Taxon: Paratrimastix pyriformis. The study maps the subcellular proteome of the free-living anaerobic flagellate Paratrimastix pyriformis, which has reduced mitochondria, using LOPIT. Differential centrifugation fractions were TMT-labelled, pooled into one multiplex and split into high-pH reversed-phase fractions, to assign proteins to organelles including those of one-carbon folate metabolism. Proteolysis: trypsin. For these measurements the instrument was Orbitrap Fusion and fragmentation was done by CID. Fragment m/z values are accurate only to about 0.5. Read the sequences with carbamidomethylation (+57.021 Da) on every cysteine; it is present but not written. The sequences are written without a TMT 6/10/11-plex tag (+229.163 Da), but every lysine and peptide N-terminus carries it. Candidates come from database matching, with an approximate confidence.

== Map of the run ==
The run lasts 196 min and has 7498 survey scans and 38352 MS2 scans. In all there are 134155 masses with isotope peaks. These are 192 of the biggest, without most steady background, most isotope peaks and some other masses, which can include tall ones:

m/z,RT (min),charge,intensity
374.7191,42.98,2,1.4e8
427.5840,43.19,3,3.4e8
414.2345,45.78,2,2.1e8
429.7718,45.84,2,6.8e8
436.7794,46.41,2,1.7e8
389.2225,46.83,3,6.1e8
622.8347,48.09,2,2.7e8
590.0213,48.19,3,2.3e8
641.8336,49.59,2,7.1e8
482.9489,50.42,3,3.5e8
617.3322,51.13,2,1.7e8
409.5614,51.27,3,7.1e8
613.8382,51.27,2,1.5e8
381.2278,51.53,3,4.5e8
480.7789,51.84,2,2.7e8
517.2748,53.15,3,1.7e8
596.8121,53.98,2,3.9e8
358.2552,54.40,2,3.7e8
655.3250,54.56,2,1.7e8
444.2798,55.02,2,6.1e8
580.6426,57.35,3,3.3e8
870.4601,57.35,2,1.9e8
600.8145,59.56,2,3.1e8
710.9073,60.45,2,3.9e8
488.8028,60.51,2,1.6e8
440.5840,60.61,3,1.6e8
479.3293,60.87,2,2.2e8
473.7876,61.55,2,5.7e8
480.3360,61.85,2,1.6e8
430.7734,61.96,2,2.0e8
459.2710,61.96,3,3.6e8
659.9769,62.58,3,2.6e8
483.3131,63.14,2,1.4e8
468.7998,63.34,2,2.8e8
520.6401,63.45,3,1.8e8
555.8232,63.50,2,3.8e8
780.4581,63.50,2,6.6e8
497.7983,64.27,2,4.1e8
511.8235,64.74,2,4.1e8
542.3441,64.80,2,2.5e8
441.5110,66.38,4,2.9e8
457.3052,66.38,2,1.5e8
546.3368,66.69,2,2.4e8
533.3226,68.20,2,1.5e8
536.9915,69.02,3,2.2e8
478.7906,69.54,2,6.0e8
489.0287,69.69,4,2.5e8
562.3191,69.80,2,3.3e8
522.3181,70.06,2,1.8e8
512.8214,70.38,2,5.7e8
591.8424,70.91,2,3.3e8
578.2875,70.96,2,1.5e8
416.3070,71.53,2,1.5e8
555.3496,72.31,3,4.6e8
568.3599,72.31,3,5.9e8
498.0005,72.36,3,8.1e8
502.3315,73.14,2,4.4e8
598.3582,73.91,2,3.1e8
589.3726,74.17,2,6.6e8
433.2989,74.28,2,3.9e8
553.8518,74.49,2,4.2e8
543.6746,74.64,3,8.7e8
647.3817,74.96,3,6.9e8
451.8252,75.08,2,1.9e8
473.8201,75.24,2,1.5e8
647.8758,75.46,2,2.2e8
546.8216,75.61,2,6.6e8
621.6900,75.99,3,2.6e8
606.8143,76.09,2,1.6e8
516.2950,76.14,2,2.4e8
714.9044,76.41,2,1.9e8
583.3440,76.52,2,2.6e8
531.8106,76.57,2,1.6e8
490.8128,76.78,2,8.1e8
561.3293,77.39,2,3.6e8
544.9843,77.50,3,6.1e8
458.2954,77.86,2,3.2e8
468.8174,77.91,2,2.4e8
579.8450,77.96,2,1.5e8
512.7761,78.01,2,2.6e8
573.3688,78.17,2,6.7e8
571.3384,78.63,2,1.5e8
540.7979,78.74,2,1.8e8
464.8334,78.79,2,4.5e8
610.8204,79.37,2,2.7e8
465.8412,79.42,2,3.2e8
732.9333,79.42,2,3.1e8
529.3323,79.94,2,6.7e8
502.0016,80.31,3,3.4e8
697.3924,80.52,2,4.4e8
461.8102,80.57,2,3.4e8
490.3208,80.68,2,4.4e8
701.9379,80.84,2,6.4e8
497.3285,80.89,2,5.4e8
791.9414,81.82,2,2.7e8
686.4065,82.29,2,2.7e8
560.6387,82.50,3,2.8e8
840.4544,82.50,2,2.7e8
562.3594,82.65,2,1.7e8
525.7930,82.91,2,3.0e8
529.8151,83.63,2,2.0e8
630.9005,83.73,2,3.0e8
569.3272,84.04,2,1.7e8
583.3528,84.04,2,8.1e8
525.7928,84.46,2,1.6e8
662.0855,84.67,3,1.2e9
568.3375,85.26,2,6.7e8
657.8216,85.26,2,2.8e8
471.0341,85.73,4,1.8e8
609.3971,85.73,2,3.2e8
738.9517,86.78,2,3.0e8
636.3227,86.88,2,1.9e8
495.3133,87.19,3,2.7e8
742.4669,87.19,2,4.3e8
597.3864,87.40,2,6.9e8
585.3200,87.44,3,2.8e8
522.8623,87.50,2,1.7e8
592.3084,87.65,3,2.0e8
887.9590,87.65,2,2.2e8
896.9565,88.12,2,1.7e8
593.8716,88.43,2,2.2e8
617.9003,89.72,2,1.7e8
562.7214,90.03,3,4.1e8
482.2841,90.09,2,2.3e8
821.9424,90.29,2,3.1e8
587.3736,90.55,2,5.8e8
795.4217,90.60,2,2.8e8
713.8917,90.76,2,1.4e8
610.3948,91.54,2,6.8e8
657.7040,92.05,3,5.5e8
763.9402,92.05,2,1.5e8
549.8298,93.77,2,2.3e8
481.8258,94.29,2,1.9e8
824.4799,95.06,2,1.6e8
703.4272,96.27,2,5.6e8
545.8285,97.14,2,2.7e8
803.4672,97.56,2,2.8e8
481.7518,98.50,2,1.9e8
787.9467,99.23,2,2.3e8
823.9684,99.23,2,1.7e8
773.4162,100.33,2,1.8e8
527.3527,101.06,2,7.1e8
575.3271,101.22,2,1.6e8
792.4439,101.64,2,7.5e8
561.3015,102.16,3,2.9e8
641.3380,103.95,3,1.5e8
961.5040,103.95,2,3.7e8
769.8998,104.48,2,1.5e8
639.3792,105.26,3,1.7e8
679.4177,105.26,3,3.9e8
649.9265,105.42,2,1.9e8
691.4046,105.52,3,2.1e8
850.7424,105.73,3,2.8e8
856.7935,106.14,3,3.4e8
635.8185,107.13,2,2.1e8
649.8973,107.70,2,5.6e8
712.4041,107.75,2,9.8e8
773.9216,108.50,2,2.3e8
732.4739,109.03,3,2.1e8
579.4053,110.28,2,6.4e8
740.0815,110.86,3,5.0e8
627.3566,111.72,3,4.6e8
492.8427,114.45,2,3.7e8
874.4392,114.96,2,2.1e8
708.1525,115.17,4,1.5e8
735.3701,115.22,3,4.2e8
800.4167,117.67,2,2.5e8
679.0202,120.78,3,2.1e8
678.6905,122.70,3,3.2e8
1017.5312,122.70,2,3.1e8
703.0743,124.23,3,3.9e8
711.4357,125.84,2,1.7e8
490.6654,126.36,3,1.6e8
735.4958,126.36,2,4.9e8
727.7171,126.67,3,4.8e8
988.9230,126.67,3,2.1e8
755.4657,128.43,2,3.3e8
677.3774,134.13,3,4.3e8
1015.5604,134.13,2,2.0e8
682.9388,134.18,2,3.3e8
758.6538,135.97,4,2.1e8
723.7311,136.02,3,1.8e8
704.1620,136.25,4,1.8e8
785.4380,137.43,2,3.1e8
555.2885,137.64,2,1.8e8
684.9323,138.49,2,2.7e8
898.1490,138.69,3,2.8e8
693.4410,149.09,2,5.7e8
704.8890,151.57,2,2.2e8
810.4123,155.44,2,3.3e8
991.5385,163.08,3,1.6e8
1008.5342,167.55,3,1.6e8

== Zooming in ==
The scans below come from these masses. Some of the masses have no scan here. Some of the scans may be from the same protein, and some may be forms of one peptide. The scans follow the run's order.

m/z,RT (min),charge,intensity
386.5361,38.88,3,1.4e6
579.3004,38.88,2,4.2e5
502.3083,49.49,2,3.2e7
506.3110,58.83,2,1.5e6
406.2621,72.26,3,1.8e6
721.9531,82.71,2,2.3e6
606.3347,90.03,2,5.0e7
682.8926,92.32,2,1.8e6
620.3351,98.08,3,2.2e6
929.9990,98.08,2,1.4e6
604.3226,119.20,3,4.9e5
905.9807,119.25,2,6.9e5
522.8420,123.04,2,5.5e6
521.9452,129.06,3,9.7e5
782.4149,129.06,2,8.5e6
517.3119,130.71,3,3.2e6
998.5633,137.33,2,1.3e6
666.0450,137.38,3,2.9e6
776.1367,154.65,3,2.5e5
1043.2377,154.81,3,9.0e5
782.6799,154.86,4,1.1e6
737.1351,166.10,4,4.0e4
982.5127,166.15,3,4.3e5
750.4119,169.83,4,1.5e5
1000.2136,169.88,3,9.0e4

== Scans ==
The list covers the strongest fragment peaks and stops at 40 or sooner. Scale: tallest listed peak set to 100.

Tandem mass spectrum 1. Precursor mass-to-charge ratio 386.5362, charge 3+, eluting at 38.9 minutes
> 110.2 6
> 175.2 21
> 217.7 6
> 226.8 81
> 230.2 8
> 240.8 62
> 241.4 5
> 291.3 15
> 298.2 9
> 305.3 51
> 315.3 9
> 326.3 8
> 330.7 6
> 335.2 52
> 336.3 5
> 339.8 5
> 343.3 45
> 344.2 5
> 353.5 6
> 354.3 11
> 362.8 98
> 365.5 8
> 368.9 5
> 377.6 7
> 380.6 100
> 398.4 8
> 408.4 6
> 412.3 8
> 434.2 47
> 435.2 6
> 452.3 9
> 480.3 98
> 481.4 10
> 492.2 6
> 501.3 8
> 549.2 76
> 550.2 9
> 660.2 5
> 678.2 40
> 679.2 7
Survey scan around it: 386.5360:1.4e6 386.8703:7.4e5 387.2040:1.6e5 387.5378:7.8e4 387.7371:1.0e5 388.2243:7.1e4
Assignments:
| m/z | ion |
|---|---|
| 175.2 | y1 +R |
| 335.2 | y2 +C |
| 434.2 | y3 +V |
| 217.7 | y3++ |
| 549.2 | y4 +D |
| 678.2 | y5 +E |
| 339.8 | y5++ |
| 408.4 | y6++ +H |
| 343.3 | b1 +L |
| 480.3 | b2 +H |
| 240.8 | b2++ |
| 305.3 | b3++ +E |
| 362.8 | b4++ +D |
| 412.3 | b5++ +V |
| 492.2 | b6++ +C |
| 330.7 | y5-H2O++ |
| 315.3 | a1 |
| 452.3 | a2 |
| 380.6 | precursor-H2O+++ |
| 110.2 | Imm-H |
| 435.2 | y3 isotope |
| 481.4 | b2 isotope |
| 550.2 | y4 isotope |
| 679.2 | y5 isotope |
Shortlist: {"LHEDVCR": "near certain"}
Protein: Adaptor protein complex 4 (AP-4) (PAPYR_6180, A0ABQ8UIF9)

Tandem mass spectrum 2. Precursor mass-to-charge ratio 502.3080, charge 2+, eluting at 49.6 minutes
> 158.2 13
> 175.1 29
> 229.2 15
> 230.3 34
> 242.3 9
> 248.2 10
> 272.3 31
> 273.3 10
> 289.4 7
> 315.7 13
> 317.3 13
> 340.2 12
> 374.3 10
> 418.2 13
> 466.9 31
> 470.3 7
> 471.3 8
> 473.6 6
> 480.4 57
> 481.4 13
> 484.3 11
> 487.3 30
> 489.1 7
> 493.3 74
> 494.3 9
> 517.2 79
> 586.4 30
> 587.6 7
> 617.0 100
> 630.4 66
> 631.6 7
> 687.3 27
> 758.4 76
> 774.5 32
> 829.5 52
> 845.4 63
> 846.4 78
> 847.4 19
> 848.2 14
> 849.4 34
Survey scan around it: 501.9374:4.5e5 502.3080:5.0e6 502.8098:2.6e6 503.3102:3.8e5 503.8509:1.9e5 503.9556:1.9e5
Assignments:
| m/z | ion |
|---|---|
| 175.1 | y1 +R |
| 374.3 | y3 +QA |
| 487.3 | y4 +L |
| 586.4 | y5 +V |
| 687.3 | y6 +T |
| 317.3 | b1 +S |
| 418.2 | b2 +T |
| 517.2 | b3 +V |
| 630.4 | b4 +L |
| 758.4 | b5 +Q |
| 829.5 | b6 +A |
| 470.3 | y4-NH3 |
| 493.3 | precursor-H2O++ |
| 587.6 | y5 isotope |
| 631.6 | b4 isotope |
Shortlist: {"STVLQAR": "near certain"}
Protein: Uncharacterized protein (PAPYR_4244, A0ABQ8UKV5)

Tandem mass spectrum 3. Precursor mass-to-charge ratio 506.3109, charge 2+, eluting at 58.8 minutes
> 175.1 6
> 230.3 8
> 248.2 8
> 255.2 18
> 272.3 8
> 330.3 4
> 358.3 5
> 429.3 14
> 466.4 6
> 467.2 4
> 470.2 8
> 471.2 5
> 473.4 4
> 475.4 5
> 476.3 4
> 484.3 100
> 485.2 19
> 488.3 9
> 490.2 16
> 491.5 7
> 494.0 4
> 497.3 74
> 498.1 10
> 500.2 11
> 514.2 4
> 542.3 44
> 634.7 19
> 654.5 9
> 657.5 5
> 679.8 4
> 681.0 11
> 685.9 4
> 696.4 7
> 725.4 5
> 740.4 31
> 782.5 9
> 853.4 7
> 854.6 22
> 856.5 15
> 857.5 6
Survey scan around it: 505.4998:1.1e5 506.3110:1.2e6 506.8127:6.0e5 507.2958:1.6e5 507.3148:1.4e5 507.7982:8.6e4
Assignments:
| m/z | ion |
|---|---|
| 175.1 | y1 +R |
| 272.3 | y2 +P |
| 470.2 | y4 +PT |
| 654.5 | y6 +AL |
| 725.4 | y7 +A |
| 358.3 | b2 +GA |
| 429.3 | b3 +A |
| 542.3 | b4 +L |
| 740.4 | b6 +PT |
| 255.2 | y2-NH3 |
| 330.3 | a2 |
| 497.3 | precursor-H2O++ |
Shortlist: {"GAALPTPR": "near certain"}
Protein: Cilia- and flagella-associated protein 44 (PAPYR_294, A0ABQ8UVC0)

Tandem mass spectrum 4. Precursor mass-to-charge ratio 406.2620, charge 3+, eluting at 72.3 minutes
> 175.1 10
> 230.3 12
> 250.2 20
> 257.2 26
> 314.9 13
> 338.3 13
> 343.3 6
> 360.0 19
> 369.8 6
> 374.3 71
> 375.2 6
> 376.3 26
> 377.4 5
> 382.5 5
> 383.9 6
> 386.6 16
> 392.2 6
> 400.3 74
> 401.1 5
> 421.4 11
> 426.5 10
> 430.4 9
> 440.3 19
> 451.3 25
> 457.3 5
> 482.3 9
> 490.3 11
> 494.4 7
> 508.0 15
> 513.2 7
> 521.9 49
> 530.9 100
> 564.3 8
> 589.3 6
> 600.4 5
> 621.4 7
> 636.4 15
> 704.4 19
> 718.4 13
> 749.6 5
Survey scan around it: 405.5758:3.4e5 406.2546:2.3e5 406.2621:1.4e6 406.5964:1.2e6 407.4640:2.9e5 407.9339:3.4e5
Assignments:
| m/z | ion |
|---|---|
| 175.1 | y1 +R |
| 338.3 | y2 +Y |
| 451.3 | y3 +L |
| 564.3 | y4 +L |
| 621.4 | y5 +G |
| 718.4 | y6 +P |
| 360.0 | y6++ |
| 343.3 | b1 +L |
| 250.2 | b2++ +R |
| 383.9 | b5++ +PGL |
| 440.3 | b6++ +L |
| 521.9 | b7++ +Y |
| 482.3 | b2-NH3 |
| 636.4 | b4-NH3 |
| 749.6 | b5-NH3 |
| 400.3 | precursor-H2O+++ |
Shortlist: {"LRPGLLYR": "very likely"}
Protein: Cilia- and flagella-associated protein 44 (PAPYR_294, A0ABQ8UVC0)

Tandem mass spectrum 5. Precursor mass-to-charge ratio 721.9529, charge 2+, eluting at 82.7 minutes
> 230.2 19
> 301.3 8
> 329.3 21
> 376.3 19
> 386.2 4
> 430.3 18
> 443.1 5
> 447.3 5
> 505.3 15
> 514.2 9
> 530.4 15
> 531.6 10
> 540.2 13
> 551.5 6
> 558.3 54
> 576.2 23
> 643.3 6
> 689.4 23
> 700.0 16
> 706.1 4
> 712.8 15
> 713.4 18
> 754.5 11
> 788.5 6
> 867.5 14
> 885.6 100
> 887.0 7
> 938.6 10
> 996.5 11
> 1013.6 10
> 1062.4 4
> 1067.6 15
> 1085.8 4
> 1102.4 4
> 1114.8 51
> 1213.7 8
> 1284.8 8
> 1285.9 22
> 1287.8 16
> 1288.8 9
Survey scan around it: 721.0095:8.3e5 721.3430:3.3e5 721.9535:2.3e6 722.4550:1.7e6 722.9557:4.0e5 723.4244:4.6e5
Assignments:
| m/z | ion |
|---|---|
| 376.3 | y1 +K |
| 505.3 | y2 +E |
| 576.2 | y3 +A |
| 689.4 | y4 +L |
| 788.5 | y5 +V |
| 885.6 | y6 +P |
| 443.1 | y6++ |
| 1013.6 | y7 +Q |
| 1114.8 | y8 +T |
| 329.3 | b1 +V |
| 430.3 | b2 +T |
| 558.3 | b3 +Q |
| 754.5 | b5 +PV |
| 867.5 | b6 +L |
| 938.6 | b7 +A |
| 1067.6 | b8 +E |
| 996.5 | y7-NH3 |
| 540.2 | b3-H2O |
| 301.3 | a1 |
| 530.4 | a3 |
| 712.8 | precursor-H2O++ |
Shortlist: {"VTQPVLAEK": "near certain"}
Protein: Cilia- and flagella-associated protein 44 (PAPYR_294, A0ABQ8UVC0)

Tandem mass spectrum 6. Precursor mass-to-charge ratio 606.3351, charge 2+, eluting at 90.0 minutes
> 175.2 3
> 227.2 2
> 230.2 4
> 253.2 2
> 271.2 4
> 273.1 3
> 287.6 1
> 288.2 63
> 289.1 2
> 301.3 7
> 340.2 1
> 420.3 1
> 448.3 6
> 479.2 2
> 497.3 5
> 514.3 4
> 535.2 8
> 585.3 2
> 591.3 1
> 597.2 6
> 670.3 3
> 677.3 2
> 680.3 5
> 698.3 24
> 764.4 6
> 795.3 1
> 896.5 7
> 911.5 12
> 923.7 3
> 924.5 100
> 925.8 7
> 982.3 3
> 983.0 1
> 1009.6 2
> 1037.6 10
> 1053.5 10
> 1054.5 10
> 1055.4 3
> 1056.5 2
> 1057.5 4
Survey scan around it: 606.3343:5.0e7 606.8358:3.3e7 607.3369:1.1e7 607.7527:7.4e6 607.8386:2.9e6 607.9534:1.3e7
Assignments:
| m/z | ion |
|---|---|
| 175.2 | y1 +R |
| 288.2 | y2 +I |
| 514.3 | y4 +PE |
| 764.4 | y6 +SY |
| 911.5 | y7 +F |
| 301.3 | b1 +A |
| 448.3 | b2 +F |
| 535.2 | b3 +S |
| 698.3 | b4 +Y |
| 924.5 | b6 +PE |
| 1037.6 | b7 +I |
| 271.2 | y2-NH3 |
| 497.3 | y4-NH3 |
| 680.3 | b4-H2O |
| 273.1 | a1 |
| 420.3 | a2 |
| 896.5 | a6 |
| 1009.6 | a7 |
| 597.2 | precursor-H2O++ |
Shortlist: {"AFSYPEIR": "near certain"}
Protein: Uncharacterized protein (PAPYR_4244, A0ABQ8UKV5)

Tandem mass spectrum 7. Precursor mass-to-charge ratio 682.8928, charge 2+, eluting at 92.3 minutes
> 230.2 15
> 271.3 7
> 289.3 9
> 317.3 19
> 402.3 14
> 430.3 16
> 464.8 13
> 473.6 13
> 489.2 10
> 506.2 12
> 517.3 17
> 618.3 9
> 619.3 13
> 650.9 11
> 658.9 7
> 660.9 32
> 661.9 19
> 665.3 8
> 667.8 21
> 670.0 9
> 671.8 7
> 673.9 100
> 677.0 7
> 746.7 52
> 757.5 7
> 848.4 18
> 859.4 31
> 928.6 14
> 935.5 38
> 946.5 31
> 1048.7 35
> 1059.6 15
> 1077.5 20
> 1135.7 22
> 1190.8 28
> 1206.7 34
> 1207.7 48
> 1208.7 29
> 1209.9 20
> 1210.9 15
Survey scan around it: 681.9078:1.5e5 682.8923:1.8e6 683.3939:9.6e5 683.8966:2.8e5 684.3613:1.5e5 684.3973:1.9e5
Assignments:
| m/z | ion |
|---|---|
| 506.2 | y4 |
| 619.3 | y5 +I |
| 848.4 | y7 +TQ |
| 935.5 | y8 +S |
| 1048.7 | y9 +L |
| 317.3 | b1 +S |
| 430.3 | b2 +L |
| 517.3 | b3 +S |
| 618.3 | b4 +T |
| 859.4 | b6 +QI |
| 946.5 | b7 +S |
| 1077.5 | b8 +M |
| 1190.8 | b9 +I |
| 271.3 | y2-NH3 |
| 928.6 | b7-H2O |
| 1059.6 | b8-H2O |
| 289.3 | a1 |
| 402.3 | a2 |
| 489.2 | a3 or y4-NH3 |
| 673.9 | precursor-H2O++ |
Shortlist: {"SLSTQISMIR": "near certain"}
Protein: ADP-ribosylation factor GTPase-activating protein AGD12 (PAPYR_6148, A0ABQ8UG11)

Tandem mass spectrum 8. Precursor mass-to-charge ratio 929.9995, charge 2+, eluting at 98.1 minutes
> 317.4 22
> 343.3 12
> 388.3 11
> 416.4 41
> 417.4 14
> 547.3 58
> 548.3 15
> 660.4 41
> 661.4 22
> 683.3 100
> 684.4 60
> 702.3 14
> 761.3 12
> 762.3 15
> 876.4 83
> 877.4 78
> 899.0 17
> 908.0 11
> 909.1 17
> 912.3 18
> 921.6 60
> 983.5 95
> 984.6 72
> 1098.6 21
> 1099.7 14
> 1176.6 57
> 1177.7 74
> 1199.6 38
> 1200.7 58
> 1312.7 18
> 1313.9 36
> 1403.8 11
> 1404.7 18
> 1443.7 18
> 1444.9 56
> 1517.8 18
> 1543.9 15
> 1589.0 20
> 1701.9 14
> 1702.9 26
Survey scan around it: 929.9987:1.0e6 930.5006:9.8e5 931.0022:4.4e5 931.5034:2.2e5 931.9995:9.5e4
Assignments:
| m/z | ion |
|---|---|
| 343.3 | y3 +APR |
| 683.3 | y6 +QVI |
| 983.5 | y9 +AND |
| 1098.6 | y10 +D |
| 1199.6 | y11 +T |
| 1312.7 | y12 +I |
| 1443.7 | y13 +M |
| 416.4 | b2 +SV |
| 547.3 | b3 +M |
| 660.4 | b4 +I |
| 761.3 | b5 +T |
| 876.4 | b6 +D |
| 1176.6 | b9 +AND |
| 1403.8 | b11 +QV |
| 388.3 | a2 |
| 417.4 | b2 isotope |
| 548.3 | b3 isotope |
| 661.4 | b4 isotope |
| 984.6 | y9 isotope |
| 1099.7 | y10 isotope |
Shortlist: {"SVMITDANDQVIAPR": "near certain"}
Protein: Uncharacterized protein (PAPYR_4244, A0ABQ8UKV5)

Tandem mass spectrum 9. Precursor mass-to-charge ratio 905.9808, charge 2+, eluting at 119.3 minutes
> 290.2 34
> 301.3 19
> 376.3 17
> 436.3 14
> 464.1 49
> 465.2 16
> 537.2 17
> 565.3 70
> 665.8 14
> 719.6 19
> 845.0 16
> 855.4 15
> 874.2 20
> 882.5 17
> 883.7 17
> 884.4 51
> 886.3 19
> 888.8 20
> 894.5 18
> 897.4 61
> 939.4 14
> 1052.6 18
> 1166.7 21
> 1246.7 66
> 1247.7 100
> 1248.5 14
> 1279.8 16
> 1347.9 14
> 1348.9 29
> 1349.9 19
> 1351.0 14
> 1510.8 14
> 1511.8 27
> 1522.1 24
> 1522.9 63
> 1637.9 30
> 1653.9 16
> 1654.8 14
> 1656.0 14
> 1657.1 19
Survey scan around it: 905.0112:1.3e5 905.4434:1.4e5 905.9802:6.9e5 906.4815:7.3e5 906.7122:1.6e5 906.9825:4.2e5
Assignments:
| m/z | ion |
|---|---|
| 290.2 | y2 +DR |
| 1246.7 | y12 |
| 1347.9 | y13 +T |
| 1510.8 | y14 +Y |
| 301.3 | b1 +A |
| 464.1 | b2 +Y |
| 565.3 | b3 +T |
| 719.6 | b5 +PG |
| 882.5 | b6 +Y |
| 939.4 | b7 +G |
| 1052.6 | b8 +L |
| 1522.1 | b13 |
| 855.4 | y8-NH3 |
| 436.3 | a2 |
| 537.2 | a3 |
| 897.4 | precursor-H2O++ |
| 465.2 | b2 isotope |
Shortlist: {"AYTPGYGLLLAGDDR": "near certain"}
Protein: Cilia- and flagella-associated protein 44 (PAPYR_294, A0ABQ8UVC0)

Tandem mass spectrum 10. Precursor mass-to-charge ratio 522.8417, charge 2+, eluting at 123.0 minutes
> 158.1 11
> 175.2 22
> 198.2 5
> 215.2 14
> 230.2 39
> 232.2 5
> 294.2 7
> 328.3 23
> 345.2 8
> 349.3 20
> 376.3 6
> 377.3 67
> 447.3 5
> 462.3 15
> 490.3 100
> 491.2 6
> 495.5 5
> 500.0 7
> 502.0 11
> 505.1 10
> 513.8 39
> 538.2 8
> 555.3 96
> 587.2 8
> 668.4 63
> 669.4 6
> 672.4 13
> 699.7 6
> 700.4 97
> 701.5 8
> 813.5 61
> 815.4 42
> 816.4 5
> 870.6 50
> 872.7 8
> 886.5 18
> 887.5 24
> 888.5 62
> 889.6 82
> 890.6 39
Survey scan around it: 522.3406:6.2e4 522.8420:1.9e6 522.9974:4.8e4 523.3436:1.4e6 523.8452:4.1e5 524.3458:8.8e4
Assignments:
| m/z | ion |
|---|---|
| 175.2 | y1 +R |
| 232.2 | y2 +G |
| 345.2 | y3 +L |
| 555.3 | y5 +PI |
| 668.4 | y6 +L |
| 377.3 | b1 +F |
| 490.3 | b2 +L |
| 587.2 | b3 +P |
| 700.4 | b4 +I |
| 813.5 | b5 +L |
| 870.6 | b6 +G |
| 158.1 | y1-NH3 |
| 215.2 | y2-NH3 |
| 328.3 | y3-NH3 |
| 538.2 | y5-NH3 |
| 349.3 | a1 |
| 462.3 | a2 |
| 672.4 | a4 |
| 513.8 | precursor-H2O++ |
| 491.2 | b2 isotope |
| 669.4 | y6 isotope |
| 701.5 | b4 isotope |
Shortlist: {"FLPILGR": "near certain"}
Protein: Adaptor protein complex 4 (AP-4) (PAPYR_6180, A0ABQ8UIF9)

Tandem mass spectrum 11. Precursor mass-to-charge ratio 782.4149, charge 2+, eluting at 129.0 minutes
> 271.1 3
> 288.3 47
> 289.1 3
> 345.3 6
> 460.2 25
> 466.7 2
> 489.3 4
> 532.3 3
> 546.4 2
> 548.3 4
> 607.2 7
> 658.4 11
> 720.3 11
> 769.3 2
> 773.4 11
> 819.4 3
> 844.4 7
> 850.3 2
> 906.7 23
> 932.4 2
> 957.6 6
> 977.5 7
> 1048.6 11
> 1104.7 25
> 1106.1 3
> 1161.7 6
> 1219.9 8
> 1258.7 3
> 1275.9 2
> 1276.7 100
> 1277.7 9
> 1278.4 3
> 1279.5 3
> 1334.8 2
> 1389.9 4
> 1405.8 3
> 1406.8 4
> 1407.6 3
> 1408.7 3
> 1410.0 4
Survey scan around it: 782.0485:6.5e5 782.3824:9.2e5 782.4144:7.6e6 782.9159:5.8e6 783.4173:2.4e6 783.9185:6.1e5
Assignments:
| m/z | ion |
|---|---|
| 288.3 | y2 +LR |
| 658.4 | y6 |
| 844.4 | y8 +GE |
| 957.6 | y9 +L |
| 1104.7 | y10 +F |
| 1219.9 | y11 +D |
| 345.3 | b1 +D |
| 460.2 | b2 +D |
| 607.2 | b3 +F |
| 720.3 | b4 +L |
| 906.7 | b6 +GE |
| 977.5 | b7 +A |
| 1048.6 | b8 +A |
| 1161.7 | b9 +L |
| 1276.7 | b10 +D |
| 1389.9 | b11 +L |
| 271.1 | y2-NH3 |
| 1258.7 | b10-H2O |
| 773.4 | precursor-H2O++ |
| 1277.7 | b10 isotope |
Shortlist: {"DDFLGEAALDLR": "near certain"}
Protein: ADP-ribosylation factor GTPase-activating protein AGD12 (PAPYR_6148, A0ABQ8UG11)

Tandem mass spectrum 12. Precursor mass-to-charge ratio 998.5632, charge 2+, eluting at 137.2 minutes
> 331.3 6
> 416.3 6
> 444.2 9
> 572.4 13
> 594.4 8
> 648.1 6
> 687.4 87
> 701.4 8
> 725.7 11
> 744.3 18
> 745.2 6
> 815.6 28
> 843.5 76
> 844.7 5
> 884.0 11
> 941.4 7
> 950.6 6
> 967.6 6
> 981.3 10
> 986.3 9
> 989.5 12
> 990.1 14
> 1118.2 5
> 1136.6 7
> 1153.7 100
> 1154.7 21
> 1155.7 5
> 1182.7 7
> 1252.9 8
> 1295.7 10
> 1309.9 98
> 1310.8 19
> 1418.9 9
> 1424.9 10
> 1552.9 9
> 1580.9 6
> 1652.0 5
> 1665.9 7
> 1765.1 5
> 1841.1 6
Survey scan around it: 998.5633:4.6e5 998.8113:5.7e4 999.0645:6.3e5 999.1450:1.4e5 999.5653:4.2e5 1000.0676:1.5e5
Assignments:
| m/z | ion |
|---|---|
| 701.4 | y6 |
| 1153.7 | y10 |
| 1252.9 | y11 +V |
| 1309.9 | y12 +G |
| 1424.9 | y13 +D |
| 1552.9 | y14 +Q |
| 1665.9 | y15 +L |
| 331.3 | b1 +T |
| 444.2 | b2 +L |
| 572.4 | b3 +Q |
| 687.4 | b4 +D |
| 744.3 | b5 +G |
| 843.5 | b6 +V |
| 1182.7 | b9 +PQN |
| 1295.7 | b10 +L |
| 1580.9 | b12 +WV |
| 1652.0 | b13 +A |
| 1765.1 | b14 +L |
| 1136.6 | y10-NH3 |
| 815.6 | a6 |
| 989.5 | precursor-H2O++ |
| 745.2 | b5 isotope |
| 1154.7 | y10 isotope |
| 1310.8 | y12 isotope |
Shortlist: {"TLQDGVPQNLWVALGR": "near certain"}
Protein: ADP-ribosylation factor GTPase-activating protein AGD12 (PAPYR_6148, A0ABQ8UG11)

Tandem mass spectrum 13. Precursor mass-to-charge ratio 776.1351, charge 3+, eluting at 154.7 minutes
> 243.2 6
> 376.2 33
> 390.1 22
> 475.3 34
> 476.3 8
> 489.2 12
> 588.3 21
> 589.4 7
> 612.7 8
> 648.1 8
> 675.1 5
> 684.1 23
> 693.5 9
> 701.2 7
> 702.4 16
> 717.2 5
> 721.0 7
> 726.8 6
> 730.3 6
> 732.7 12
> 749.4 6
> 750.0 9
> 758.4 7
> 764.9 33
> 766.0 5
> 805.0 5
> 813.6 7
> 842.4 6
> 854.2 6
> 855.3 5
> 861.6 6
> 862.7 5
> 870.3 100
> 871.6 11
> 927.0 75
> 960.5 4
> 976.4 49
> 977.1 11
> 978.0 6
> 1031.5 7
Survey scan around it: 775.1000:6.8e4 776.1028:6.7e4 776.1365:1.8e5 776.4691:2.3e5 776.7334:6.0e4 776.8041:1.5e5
Assignments:
| m/z | ion |
|---|---|
| 376.2 | y1 +K |
| 475.3 | y2 +V |
| 588.3 | y3 +L |
| 960.5 | y6 +MQL |
| 1031.5 | y7 +A |
| 648.1 | b11++ |
| 684.1 | b12++ +A |
| 749.4 | b13++ +M |
| 813.6 | b14++ +Q |
| 870.3 | b15++ +L |
| 927.0 | b16++ +L |
| 976.4 | b17++ +V |
| 476.3 | y2 isotope |
| 589.4 | y3 isotope |
Shortlist: {"LLLGEVQANGAAMQLLVK": "very likely"}
Protein: Adaptor protein complex 4 (AP-4) (PAPYR_6180, A0ABQ8UIF9)

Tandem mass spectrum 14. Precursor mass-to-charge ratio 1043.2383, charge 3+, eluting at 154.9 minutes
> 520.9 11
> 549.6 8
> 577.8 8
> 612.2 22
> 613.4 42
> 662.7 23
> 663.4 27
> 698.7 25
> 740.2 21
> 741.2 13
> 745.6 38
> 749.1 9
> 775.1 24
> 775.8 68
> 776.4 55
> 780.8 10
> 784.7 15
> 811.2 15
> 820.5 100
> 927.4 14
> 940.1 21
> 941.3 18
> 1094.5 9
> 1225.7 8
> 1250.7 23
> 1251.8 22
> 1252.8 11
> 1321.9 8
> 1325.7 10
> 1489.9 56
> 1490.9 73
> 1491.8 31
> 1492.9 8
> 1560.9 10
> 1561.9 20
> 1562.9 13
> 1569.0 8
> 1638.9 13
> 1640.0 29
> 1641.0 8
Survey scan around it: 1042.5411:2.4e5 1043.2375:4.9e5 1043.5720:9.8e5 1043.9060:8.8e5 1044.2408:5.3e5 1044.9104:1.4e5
Assignments:
| m/z | ion |
|---|---|
| 612.2 | y5 |
| 1250.7 | y11 |
| 1321.9 | y12 +A |
| 1489.9 | y14 +PA |
| 745.6 | y14++ |
| 1560.9 | y15 +A |
| 780.8 | y15++ |
| 927.4 | b8 |
| 549.6 | b10++ +IG |
| 1225.7 | b12 +GA |
| 613.4 | b12++ |
| 749.1 | b15++ +VAT |
| 784.7 | b16++ +A |
| 1638.9 | b17 +A |
| 1094.5 | b23++ |
| 740.2 | b15-H2O++ |
| 775.8 | b16-H2O++ |
| 520.9 | y9++ or b9++ |
| 577.8 | b11++ or y10++ |
| 1251.8 | y11 isotope |
Shortlist: {"GAGGDLLNIGGAVATAAPAAPLVSLEPNPER": "very likely"}
Protein: Adaptor protein complex 4 (AP-4) (PAPYR_6180, A0ABQ8UIF9)

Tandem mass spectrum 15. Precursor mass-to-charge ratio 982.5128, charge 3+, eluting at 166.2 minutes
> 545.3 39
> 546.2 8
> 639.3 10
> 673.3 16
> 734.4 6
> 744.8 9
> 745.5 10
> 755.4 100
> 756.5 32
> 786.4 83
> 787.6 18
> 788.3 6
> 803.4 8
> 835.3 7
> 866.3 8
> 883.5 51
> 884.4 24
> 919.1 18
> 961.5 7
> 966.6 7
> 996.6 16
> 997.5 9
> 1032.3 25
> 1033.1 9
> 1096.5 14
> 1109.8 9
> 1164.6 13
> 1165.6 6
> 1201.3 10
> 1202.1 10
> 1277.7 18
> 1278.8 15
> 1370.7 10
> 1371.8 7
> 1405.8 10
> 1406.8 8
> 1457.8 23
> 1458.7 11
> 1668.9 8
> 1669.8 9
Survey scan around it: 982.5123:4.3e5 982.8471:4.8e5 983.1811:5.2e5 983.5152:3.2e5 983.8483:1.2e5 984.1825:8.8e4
Assignments:
| m/z | ion |
|---|---|
| 545.3 | y4 |
| 755.4 | y6 +PL |
| 996.6 | y8 +LQ |
| 1109.8 | y9 +L |
| 1277.7 | y11 +PA |
| 639.3 | y11++ |
| 744.8 | y13++ +PN |
| 673.3 | b3 +WWA |
| 786.4 | b4 +L |
| 1370.7 | b10 |
| 1457.8 | b11 +S |
| 1668.9 | b13 +PN |
| 835.3 | b13++ |
| 919.1 | b15++ +PA |
| 1096.5 | b18++ +LLQ |
| 1201.3 | b20++ +PL |
| 883.5 | y7 or b5 |
| 1032.3 | y19++ or b17++ |
| 546.2 | y4 isotope |
| 756.5 | y6 isotope |
| 787.6 | b4 isotope |
| 1278.8 | y11 isotope |
| 1371.8 | b10 isotope |
| 1458.7 | b11 isotope |
| 1669.8 | b13 isotope |
Shortlist: {"WWALPGGDEESPNPALLQPLPCLR": "very likely"}
Protein: Cilia- and flagella-associated protein 44 (PAPYR_294, A0ABQ8UVC0)

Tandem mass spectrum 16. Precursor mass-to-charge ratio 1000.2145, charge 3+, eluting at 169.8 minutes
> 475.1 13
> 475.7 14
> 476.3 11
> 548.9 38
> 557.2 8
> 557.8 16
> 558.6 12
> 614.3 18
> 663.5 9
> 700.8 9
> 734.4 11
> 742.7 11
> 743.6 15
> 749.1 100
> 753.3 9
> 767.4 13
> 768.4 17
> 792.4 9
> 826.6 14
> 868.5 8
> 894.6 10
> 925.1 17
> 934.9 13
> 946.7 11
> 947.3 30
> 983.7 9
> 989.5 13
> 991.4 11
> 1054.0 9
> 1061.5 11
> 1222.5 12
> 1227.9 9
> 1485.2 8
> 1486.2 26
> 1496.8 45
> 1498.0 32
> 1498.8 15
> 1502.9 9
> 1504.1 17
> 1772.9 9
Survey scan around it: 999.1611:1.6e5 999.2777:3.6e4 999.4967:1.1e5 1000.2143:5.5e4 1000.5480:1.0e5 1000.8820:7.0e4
Assignments:
| m/z | ion |
|---|---|
| 826.6 | y7 |
| 989.5 | y8 +Y |
| 700.8 | y12++ |
| 1496.8 | y13 +P |
| 749.1 | y13++ |
| 792.4 | y14++ +S |
| 767.4 | b5 |
| 1227.9 | b9 |
| 1502.9 | b12 +STS |
| 1498.0 | y13 isotope |
Shortlist: {"IVDPLVTFLSTSPPEIAYVCLAHAR": "very likely"}
Protein: Adaptor protein complex 4 (AP-4) (PAPYR_6180, A0ABQ8UIF9)

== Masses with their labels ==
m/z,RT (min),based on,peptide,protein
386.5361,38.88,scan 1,LHEDVCR,Adaptor protein complex 4 (AP-4) (A0ABQ8UIF9)
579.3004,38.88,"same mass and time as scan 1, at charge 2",LHEDVCR,Adaptor protein complex 4 (AP-4) (A0ABQ8UIF9)
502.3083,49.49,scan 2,STVLQAR,Uncharacterized protein (A0ABQ8UKV5)
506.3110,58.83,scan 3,GAALPTPR,Cilia- and flagella-associated protein 44 (A0ABQ8UVC0)
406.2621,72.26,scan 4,LRPGLLYR,Cilia- and flagella-associated protein 44 (A0ABQ8UVC0)
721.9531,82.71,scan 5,VTQPVLAEK,Cilia- and flagella-associated protein 44 (A0ABQ8UVC0)
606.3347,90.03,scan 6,AFSYPEIR,Uncharacterized protein (A0ABQ8UKV5)
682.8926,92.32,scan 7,SLSTQISMIR,ADP-ribosylation factor GTPase-activating protein AGD12 (A0ABQ8UG11)
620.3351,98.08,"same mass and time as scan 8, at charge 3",SVMITDANDQVIAPR,Uncharacterized protein (A0ABQ8UKV5)
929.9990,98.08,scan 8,SVMITDANDQVIAPR,Uncharacterized protein (A0ABQ8UKV5)
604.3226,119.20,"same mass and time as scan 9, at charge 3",AYTPGYGLLLAGDDR,Cilia- and flagella-associated protein 44 (A0ABQ8UVC0)
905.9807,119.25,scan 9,AYTPGYGLLLAGDDR,Cilia- and flagella-associated protein 44 (A0ABQ8UVC0)
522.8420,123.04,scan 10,FLPILGR,Adaptor protein complex 4 (AP-4) (A0ABQ8UIF9)
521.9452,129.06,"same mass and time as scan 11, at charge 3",DDFLGEAALDLR,ADP-ribosylation factor GTPase-activating protein AGD12 (A0ABQ8UG11)
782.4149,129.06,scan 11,DDFLGEAALDLR,ADP-ribosylation factor GTPase-activating protein AGD12 (A0ABQ8UG11)
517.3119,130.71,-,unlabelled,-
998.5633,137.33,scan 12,TLQDGVPQNLWVALGR,ADP-ribosylation factor GTPase-activating protein AGD12 (A0ABQ8UG11)
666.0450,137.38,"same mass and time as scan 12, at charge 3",TLQDGVPQNLWVALGR,ADP-ribosylation factor GTPase-activating protein AGD12 (A0ABQ8UG11)
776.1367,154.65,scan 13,LLLGEVQANGAAMQLLVK,Adaptor protein complex 4 (AP-4) (A0ABQ8UIF9)
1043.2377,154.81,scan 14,GAGGDLLNIGGAVATAAPAAPLVSLEPNPER,Adaptor protein complex 4 (AP-4) (A0ABQ8UIF9)
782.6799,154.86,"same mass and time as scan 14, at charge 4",GAGGDLLNIGGAVATAAPAAPLVSLEPNPER,Adaptor protein complex 4 (AP-4) (A0ABQ8UIF9)
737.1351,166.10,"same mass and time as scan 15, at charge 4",WWALPGGDEESPNPALLQPLPCLR,Cilia- and flagella-associated protein 44 (A0ABQ8UVC0)
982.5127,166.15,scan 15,WWALPGGDEESPNPALLQPLPCLR,Cilia- and flagella-associated protein 44 (A0ABQ8UVC0)
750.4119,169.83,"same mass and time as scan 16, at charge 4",IVDPLVTFLSTSPPEIAYVCLAHAR,Adaptor protein complex 4 (AP-4) (A0ABQ8UIF9)
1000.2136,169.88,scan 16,IVDPLVTFLSTSPPEIAYVCLAHAR,Adaptor protein complex 4 (AP-4) (A0ABQ8UIF9)

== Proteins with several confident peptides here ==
- Scans 1, 10, 13, 14 and 16: 5 peptides of Adaptor protein complex 4 (AP-4) (PAPYR_6180, A0ABQ8UIF9). These scans cover residues 280-286, 288-312, 431-437, 648-678 and 751-768 of its 799 residues.
- Scans 2, 6 and 8: 3 peptides of Uncharacterized protein (PAPYR_4244, A0ABQ8UKV5). These scans cover residues 214-228 and 357-371 of its 552 residues.
- Scans 3, 4, 5, 9 and 15: 5 peptides of Cilia- and flagella-associated protein 44 (PAPYR_294, A0ABQ8UVC0). These scans cover residues 413-420, 1199-1222, 1713-1727, 1816-1823 and 2624-2632 of its 3210 residues.
- Scans 7, 11 and 12: 3 peptides of ADP-ribosylation factor GTPase-activating protein AGD12 (PAPYR_6148, A0ABQ8UG11). These scans cover residues 58-67 and 238-265 of its 282 residues.